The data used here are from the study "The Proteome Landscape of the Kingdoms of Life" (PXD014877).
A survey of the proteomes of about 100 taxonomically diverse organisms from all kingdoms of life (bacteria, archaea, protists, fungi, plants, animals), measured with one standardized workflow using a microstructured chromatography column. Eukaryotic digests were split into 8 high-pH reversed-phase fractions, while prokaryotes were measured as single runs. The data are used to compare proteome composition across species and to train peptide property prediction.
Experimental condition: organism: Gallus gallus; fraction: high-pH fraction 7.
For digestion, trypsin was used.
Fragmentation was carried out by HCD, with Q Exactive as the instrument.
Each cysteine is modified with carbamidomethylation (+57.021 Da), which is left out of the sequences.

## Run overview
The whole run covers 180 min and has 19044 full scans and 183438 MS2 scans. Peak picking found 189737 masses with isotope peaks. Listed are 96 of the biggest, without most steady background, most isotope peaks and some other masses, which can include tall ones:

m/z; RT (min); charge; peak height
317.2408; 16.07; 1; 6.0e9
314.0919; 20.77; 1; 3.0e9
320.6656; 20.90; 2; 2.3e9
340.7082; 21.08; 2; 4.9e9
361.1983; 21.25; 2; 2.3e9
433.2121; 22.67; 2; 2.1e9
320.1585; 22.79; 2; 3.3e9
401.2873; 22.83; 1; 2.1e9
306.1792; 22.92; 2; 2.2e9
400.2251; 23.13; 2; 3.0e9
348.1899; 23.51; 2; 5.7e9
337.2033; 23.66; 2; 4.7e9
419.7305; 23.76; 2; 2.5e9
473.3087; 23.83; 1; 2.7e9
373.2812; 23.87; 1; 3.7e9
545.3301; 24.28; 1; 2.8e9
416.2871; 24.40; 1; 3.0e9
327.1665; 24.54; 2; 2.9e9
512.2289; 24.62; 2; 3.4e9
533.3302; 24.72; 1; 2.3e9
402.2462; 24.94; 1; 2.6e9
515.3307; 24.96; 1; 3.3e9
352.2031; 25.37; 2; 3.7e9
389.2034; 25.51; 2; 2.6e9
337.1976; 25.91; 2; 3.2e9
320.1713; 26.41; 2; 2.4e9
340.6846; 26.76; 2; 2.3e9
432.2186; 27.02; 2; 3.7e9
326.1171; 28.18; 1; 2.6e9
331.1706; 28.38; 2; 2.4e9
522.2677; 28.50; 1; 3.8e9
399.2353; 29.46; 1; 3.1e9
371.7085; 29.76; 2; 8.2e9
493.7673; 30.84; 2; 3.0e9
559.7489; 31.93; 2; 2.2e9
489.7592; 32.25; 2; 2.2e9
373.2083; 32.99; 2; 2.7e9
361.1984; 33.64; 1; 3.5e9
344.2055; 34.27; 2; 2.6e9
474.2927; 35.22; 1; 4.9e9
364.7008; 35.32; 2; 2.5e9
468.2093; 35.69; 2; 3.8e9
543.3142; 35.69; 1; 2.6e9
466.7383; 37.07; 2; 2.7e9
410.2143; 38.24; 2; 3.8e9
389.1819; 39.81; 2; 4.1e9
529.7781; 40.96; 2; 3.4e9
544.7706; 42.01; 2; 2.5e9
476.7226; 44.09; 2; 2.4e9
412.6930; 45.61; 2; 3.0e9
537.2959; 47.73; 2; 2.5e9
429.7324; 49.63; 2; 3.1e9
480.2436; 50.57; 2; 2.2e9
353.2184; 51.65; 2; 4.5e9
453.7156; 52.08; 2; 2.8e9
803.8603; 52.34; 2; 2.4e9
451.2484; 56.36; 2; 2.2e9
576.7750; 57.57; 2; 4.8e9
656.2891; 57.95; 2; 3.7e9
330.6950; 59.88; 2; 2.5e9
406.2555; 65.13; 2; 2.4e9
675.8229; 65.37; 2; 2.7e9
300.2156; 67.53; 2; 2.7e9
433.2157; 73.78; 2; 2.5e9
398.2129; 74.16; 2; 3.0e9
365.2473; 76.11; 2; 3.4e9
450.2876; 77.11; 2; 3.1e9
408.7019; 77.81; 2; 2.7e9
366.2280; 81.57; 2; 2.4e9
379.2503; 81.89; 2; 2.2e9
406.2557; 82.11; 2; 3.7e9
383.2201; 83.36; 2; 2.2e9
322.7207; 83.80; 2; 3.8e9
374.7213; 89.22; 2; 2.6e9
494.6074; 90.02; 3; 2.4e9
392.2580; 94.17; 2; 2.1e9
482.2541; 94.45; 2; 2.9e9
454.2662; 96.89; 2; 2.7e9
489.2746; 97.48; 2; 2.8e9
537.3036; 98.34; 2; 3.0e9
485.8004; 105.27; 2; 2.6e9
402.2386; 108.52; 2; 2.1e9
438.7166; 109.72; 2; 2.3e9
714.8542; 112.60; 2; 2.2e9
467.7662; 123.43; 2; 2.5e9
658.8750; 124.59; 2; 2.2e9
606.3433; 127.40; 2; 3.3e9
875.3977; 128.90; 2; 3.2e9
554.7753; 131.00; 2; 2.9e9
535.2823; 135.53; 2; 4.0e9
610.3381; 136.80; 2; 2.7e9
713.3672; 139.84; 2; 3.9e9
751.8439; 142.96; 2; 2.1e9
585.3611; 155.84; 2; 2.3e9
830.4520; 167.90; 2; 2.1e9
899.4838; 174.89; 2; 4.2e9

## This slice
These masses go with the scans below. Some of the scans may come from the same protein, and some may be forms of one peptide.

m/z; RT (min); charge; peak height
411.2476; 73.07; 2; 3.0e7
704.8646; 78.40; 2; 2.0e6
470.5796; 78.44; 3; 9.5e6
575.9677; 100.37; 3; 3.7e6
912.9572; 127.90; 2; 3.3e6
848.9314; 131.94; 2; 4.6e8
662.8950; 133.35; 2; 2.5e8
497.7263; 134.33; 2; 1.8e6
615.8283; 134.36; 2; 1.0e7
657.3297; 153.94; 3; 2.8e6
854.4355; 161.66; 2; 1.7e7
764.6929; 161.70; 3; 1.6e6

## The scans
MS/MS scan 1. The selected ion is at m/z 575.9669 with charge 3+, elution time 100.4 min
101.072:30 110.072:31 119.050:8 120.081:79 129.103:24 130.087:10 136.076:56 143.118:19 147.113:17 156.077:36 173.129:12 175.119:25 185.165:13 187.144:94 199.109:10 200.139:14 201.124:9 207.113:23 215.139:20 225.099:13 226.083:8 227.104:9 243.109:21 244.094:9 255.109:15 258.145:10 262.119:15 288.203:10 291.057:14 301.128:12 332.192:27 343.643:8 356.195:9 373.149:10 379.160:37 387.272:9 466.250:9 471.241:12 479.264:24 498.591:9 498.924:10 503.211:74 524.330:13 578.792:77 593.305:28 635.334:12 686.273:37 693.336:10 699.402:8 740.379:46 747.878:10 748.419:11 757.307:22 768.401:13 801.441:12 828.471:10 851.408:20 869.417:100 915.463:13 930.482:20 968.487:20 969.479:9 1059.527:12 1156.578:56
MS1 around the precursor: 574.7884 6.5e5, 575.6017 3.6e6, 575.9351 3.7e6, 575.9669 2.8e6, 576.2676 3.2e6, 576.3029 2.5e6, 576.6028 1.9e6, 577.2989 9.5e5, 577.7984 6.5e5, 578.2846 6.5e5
ID: TLQNLPEENYHVLR
How sure: 0.99
Fragment assignments:
175.119,y1
288.203,y2
387.272,y3
524.330,y4
801.441,y6
930.482,y7
1059.527,y8
1156.578,y9
578.792,y9^2
635.334,y10^2
215.139,b2
747.878,y12-17^2
187.144,a2
356.195,int. LQN
101.072,imm(Q)
110.072,imm(H)
136.076,imm(Y)

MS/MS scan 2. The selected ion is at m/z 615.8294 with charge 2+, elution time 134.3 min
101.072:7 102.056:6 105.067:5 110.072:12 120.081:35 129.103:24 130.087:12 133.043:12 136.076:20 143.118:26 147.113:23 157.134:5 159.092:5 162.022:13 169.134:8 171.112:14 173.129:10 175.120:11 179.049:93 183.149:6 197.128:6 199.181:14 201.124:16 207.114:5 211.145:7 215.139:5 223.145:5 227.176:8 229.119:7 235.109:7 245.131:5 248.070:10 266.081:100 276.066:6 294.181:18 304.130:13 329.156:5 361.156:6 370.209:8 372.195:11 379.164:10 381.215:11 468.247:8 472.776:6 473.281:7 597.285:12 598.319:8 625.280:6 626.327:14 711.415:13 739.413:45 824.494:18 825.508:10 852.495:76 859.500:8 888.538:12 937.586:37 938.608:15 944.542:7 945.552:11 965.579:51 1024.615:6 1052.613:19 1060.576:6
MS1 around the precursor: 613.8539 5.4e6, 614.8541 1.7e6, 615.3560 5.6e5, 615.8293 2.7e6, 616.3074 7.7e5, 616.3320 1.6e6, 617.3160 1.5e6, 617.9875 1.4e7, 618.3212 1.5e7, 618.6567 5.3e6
ID: GDRPSLILLSC
How sure: 0.99
Fragment assignments:
179.049,y1
266.081,y2
379.164,y3
329.156,b3
626.327,b6
739.413,b7
370.209,b7^2
852.495,b8
965.579,b9
1052.613,b10
248.070,y2-18
361.156,y3-18
711.415,a7
937.586,a9
1024.615,a10
173.129,int. SL-28
199.181,int. LI-28
201.124,int. SL
227.176,int. LI
133.043,imm(C(cam))

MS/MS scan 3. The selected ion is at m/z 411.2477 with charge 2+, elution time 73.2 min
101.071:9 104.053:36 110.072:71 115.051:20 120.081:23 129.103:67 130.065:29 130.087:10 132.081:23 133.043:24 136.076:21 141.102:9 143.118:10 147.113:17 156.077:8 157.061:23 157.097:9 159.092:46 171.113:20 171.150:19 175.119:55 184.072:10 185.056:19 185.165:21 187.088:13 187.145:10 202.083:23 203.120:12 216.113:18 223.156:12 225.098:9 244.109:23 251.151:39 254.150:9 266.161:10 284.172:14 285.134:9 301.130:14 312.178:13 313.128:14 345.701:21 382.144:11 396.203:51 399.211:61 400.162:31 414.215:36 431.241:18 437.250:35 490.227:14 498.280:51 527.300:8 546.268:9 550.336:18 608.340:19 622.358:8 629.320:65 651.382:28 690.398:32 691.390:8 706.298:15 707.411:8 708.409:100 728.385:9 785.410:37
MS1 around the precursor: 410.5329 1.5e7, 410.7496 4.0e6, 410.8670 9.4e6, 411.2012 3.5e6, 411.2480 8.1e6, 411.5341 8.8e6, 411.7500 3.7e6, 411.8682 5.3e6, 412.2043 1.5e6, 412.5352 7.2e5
ID: IGTLYVR
How sure: 0.98
Fragment assignments:
175.119,y1
437.250,y3
550.336,y4
651.382,y5
708.409,y6
171.113,b2
690.398,y6-18
345.701,y6-18^2
254.150,b3-18
143.118,a2
136.076,imm(Y)

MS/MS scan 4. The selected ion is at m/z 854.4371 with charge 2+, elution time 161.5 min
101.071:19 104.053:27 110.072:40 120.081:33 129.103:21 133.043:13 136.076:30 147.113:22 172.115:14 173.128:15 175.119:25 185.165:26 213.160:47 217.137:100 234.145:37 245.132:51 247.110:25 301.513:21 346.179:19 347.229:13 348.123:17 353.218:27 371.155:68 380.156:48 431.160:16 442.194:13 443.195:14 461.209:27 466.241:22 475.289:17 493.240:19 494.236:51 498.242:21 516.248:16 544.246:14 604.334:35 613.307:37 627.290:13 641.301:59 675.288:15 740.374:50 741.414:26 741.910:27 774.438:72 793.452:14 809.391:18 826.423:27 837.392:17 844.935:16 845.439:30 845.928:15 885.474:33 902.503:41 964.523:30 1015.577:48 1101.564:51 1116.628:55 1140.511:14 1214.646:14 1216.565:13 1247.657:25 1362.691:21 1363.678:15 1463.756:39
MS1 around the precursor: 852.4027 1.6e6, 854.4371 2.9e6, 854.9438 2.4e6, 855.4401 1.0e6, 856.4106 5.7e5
ID: MLTDMTLQGIEQISK
How sure: 0.99
Fragment assignments:
147.113,y1
234.145,y2
347.229,y3
475.289,y4
604.334,y5
774.438,y7
902.503,y8
1015.577,y9
1116.628,y10
1247.657,y11
1362.691,y12
1463.756,y13
245.132,b2
346.179,b3
461.209,b4
129.103,y1-18
885.474,y8-17
443.195,b4-18
675.288,b6-18
1216.565,b11-17
217.137,a2
845.439,prec-18^2
845.928,prec-17^2
348.123,int. TDM
101.071,imm(Q)
104.053,imm(M)

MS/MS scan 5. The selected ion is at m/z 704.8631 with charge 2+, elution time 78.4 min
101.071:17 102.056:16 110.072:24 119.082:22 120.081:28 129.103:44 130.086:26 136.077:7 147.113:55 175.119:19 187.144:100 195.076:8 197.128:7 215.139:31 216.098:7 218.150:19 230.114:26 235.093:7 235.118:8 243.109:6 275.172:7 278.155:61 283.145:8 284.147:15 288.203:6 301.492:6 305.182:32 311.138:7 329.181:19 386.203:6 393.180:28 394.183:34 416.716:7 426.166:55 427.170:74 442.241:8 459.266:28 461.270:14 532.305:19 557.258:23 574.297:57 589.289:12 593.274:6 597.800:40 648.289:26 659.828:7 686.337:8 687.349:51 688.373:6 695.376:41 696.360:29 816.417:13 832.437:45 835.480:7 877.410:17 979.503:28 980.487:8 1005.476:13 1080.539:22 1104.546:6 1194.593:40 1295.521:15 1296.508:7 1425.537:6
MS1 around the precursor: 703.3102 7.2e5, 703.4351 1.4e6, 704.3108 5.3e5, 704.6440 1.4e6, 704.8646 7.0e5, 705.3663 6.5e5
ID: TLNTFHYAGVSAK
How sure: 0.99
Fragment assignments:
147.113,y1
218.150,y2
305.182,y3
461.270,y5
532.305,y6
695.376,y7
832.437,y8
416.716,y8^2
979.503,y9
1080.539,y10
1194.593,y11
597.800,y11^2
215.139,b2
329.181,b3
877.410,b7
1005.476,b9
1104.546,b10
129.103,y1-18
130.086,y1-17
589.289,y11-17^2
197.128,b2-18
187.144,a2
696.360,prec-17^2
216.098,int. NT
110.072,imm(H)
120.081,imm(F)
136.077,imm(Y)

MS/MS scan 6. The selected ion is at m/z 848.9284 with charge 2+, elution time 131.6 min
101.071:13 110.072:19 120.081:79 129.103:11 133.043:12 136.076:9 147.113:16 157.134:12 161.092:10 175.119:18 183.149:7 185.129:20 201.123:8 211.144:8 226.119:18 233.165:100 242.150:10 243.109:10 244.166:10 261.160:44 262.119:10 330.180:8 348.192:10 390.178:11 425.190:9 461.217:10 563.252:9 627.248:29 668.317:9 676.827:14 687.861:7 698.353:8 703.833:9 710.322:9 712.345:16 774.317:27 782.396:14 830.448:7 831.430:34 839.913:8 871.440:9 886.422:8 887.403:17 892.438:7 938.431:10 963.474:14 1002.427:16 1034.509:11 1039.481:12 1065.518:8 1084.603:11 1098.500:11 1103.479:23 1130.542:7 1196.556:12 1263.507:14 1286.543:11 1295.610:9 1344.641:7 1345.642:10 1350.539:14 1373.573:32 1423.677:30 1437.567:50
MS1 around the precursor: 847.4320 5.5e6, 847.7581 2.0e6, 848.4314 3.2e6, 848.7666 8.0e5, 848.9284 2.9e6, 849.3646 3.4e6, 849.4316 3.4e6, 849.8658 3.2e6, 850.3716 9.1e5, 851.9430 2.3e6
ID: FNQAIAHPGEMVGALAA
How sure: 0.99
Fragment assignments:
161.092,y2
262.119,b2
390.178,b3
461.217,b4
782.396,b7
1065.518,b10
1196.556,b11
676.827,b13^2
1423.677,b14
712.345,b14^2
1034.509,y11-18
668.317,b13-17^2
703.833,b14-17^2
242.150,int. GAL
101.071,imm(Q)
110.072,imm(H)
120.081,imm(F)

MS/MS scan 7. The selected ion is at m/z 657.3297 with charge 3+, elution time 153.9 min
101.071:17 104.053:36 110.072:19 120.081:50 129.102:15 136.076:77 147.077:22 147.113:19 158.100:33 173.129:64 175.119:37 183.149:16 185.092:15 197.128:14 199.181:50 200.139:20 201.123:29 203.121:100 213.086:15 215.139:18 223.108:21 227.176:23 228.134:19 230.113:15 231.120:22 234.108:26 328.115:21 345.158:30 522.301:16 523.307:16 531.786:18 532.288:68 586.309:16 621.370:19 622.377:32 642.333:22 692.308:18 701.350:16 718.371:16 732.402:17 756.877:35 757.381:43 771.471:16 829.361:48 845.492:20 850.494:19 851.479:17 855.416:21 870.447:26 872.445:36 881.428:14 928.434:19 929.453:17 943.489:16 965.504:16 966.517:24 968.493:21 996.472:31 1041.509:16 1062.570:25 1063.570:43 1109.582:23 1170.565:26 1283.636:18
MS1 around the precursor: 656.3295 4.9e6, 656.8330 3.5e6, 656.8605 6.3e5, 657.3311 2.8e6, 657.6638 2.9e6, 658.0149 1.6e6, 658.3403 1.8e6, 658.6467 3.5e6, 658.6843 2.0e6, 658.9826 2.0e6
ID: MVNLTQLELVHCDLER
How sure: 0.99
Fragment assignments:
175.119,y1
692.308,y5
829.361,y6
928.434,y7
1041.509,y8
1170.565,y9
1283.636,y10
642.333,y10^2
756.877,y12^2
870.447,y14^2
231.120,b2
345.158,b3
203.121,a2
101.071,imm(Q)
104.053,imm(M)
110.072,imm(H)
757.381,y12^2 iso1

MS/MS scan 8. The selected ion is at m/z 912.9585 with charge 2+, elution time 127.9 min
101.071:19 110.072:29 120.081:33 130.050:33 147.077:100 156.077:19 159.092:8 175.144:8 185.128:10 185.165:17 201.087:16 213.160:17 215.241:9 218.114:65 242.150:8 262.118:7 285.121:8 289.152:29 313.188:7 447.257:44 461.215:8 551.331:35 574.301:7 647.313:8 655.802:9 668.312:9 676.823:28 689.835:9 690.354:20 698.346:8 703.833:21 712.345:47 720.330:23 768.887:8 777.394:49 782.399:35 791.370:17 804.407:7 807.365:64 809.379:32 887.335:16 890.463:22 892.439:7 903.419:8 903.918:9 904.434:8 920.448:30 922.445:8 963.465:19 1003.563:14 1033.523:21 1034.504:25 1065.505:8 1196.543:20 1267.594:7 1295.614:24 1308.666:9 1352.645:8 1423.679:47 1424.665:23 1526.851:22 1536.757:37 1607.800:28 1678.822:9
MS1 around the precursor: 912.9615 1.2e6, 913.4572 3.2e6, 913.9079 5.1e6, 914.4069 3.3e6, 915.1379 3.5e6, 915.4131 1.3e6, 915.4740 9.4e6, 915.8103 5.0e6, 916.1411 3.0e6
Against scan 6, the neutral mass is about 128.06 Da heavier. Recurring here: scan 6's b2, b4, b7, b10, b11, b13^2, b14 and b14^2. Moved by the same mass: that scan's y2 to 289.152 (y3 here).
ID: FNQAIAHPGEMVGALAAQ
How sure: 0.99
Fragment assignments:
147.077,y1
218.114,y2
289.152,y3
262.118,b2
461.215,b4
574.301,b5
782.399,b7
1065.505,b10
1196.543,b11
1295.614,b12
1352.645,b13
676.823,b13^2
1423.679,b14
712.345,b14^2
1536.757,b15
768.887,b15^2
1607.800,b16
804.407,b16^2
1678.822,b17
130.050,y1-17
201.087,y2-17
668.312,b13-17^2
703.833,b14-17^2
904.434,prec-17^2
185.128,int. AI
242.150,int. GAL
313.188,int. QAI
101.071,imm(Q)
110.072,imm(H)
120.081,imm(F)

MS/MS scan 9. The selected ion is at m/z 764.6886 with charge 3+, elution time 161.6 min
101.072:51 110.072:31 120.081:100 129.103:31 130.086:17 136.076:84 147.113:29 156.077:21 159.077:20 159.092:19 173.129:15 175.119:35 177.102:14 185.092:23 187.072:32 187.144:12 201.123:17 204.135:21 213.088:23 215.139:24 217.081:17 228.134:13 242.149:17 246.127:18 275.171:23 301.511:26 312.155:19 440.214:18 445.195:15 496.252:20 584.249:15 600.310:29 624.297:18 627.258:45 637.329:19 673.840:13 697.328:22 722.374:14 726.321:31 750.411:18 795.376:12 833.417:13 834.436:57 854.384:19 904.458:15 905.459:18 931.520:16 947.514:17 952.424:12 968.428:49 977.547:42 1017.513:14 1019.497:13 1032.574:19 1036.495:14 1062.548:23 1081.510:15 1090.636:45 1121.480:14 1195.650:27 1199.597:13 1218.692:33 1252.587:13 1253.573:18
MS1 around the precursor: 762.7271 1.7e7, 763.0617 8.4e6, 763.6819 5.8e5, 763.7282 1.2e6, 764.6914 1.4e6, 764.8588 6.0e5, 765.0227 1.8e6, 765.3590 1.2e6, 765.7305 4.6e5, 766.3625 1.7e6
ID: TDLDLQQYSFINQVCYER
How sure: 0.90
Fragment assignments:
175.119,y1
627.258,y4
726.321,y5
854.384,y6
968.428,y7
1081.510,y8
217.081,b2
445.195,b4
312.155,b3-18
101.072,imm(Q)
120.081,imm(F)
136.076,imm(Y)

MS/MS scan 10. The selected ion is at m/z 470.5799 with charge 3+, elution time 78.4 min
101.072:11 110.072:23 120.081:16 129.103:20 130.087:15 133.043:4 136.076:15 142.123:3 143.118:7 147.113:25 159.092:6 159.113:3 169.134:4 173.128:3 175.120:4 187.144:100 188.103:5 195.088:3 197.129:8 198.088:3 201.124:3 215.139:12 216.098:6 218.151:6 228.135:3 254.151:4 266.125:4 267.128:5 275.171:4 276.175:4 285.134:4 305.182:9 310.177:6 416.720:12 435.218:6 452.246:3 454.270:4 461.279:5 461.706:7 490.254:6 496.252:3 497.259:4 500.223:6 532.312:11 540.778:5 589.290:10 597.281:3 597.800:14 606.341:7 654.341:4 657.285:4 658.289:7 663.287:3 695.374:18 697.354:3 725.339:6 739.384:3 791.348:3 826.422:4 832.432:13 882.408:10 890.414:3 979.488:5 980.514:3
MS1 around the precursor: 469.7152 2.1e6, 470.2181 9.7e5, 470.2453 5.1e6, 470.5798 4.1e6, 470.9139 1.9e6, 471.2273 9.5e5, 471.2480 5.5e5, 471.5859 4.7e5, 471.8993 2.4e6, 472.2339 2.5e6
ID: TLNTFHYAGVSAK isolated at M+1
How sure: 0.99
Fragment assignments:
147.113,y1
218.151,y2
305.182,y3
532.312,y6
695.374,y7
832.432,y8
416.720,y8^2
490.254,y9^2
540.778,y10^2
597.800,y11^2
654.341,y12^2
215.139,b2
129.103,y1-18
130.087,y1-17
201.124,y2-17
589.290,y11-17^2
197.129,b2-18
187.144,a2
188.103,int. NT-28
198.088,int. NT-18
216.098,int. NT
228.135,int. LN
285.134,int. FH
500.223,int. NTFH
110.072,imm(H)
120.081,imm(F)
136.076,imm(Y)

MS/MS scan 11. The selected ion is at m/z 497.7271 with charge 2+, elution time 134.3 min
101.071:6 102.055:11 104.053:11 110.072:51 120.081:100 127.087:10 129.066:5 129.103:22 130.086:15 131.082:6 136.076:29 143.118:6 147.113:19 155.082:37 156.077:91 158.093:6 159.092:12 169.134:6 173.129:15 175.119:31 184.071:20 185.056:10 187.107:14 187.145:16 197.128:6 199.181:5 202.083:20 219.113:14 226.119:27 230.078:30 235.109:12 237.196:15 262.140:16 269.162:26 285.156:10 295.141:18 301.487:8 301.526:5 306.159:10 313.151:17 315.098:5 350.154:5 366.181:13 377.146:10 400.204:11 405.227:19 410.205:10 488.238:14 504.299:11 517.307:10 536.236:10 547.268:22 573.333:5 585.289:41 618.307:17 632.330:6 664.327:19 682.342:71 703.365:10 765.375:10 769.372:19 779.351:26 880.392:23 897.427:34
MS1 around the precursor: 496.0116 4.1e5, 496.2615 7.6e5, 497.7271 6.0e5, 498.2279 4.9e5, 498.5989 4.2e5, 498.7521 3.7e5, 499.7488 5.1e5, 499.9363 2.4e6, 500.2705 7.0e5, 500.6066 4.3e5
ID: NDFAFMLH
How sure: 0.99
Fragment assignments:
156.077,y1
269.162,y2
400.204,y3
547.268,y4
618.307,y5
765.375,y6
230.078,b2
377.146,b3
202.083,a2
350.154,int. AFM
366.181,int. FAF
104.053,imm(M)
110.072,imm(H)
120.081,imm(F)

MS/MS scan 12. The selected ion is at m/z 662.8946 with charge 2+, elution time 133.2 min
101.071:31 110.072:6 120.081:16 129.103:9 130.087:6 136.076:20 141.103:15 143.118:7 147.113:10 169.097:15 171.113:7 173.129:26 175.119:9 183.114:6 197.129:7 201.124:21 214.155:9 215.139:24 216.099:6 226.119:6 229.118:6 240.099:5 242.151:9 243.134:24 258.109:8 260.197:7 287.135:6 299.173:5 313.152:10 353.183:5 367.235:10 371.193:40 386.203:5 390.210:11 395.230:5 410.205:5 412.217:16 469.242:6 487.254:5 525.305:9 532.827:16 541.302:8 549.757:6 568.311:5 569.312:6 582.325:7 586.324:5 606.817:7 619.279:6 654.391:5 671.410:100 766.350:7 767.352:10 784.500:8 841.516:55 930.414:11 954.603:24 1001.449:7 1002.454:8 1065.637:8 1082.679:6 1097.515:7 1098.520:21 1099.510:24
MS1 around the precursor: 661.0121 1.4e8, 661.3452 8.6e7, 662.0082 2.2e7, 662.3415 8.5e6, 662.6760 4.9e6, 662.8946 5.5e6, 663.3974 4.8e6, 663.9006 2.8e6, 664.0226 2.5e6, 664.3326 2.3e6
ID: LEQLGIPSQVLK
How sure: 0.99
Fragment assignments:
147.113,y1
260.197,y2
671.410,y6
784.500,y7
841.516,y8
954.603,y9
243.134,b2
371.193,b3
541.302,b5
129.103,y1-18
130.087,y1-17
1065.637,y10-17
532.827,y10-18^2
353.183,b3-18
215.139,a2
143.118,int. LG-28
171.113,int. LG
214.155,int. QL-28
216.099,int. SQ
240.099,int. EQ-18
242.151,int. QL
258.109,int. EQ
299.173,int. QLG
313.152,int. PSQ
412.217,int. PSQV
525.305,int. PSQVL
101.071,imm(Q)

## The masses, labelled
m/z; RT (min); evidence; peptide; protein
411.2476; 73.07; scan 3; IGTLYVR; SCLY
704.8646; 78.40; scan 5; TLNTFHYAGVSAK; POLR2A (or a close relative)
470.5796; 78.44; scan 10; TLNTFHYAGVSAK isolated at M+1; POLR2A (or a close relative)
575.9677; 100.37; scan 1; TLQNLPEENYHVLR; ARHGAP1
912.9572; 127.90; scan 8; FNQAIAHPGEMVGALAAQ; POLR2A
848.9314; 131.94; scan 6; FNQAIAHPGEMVGALAA; POLR2A
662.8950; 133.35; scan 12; LEQLGIPSQVLK; ARHGAP1
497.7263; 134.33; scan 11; NDFAFMLH; LRRC8C (or a close relative)
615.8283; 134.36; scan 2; GDRPSLILLSC; SCLY
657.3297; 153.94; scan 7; MVNLTQLELVHCDLER; LRRC8C
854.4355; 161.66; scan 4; MLTDMTLQGIEQISK; POLR2A
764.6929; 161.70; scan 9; TDLDLQQYSFINQVCYER; LRRC8C

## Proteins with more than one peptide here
- Scans 1 and 12: 2 peptides of Rho GTPase activating protein 1 (ARHGAP1, A0A8V0ZTS4). These scans cover residues 212-223 and 367-380 of its 447 residues.
- Scans 2 and 3: 2 peptides of Selenocysteine lyase (SCLY, A0A8V1A7S2). These scans cover residues 269-275 and 397-407 of its 451 residues.
- Scans 4, 5, 6, 8 and 10: 4 peptides of DNA-directed RNA polymerase II subunit RPB1 (POLR2A, P24928, Homo sapiens). These scans cover residues 1076-1093, 1103-1115 and 1292-1306 of its 1970 residues. 1 of the peptides could also come from a close relative.
- Scans 7, 9 and 11: 3 peptides of Leucine rich repeat containing 8 VRAC subunit C (LRRC8C, A0A8V0ZQB4). These scans cover residues 142-159, 409-416 and 629-644 of its 844 residues. 1 of the peptides could also come from a close relative.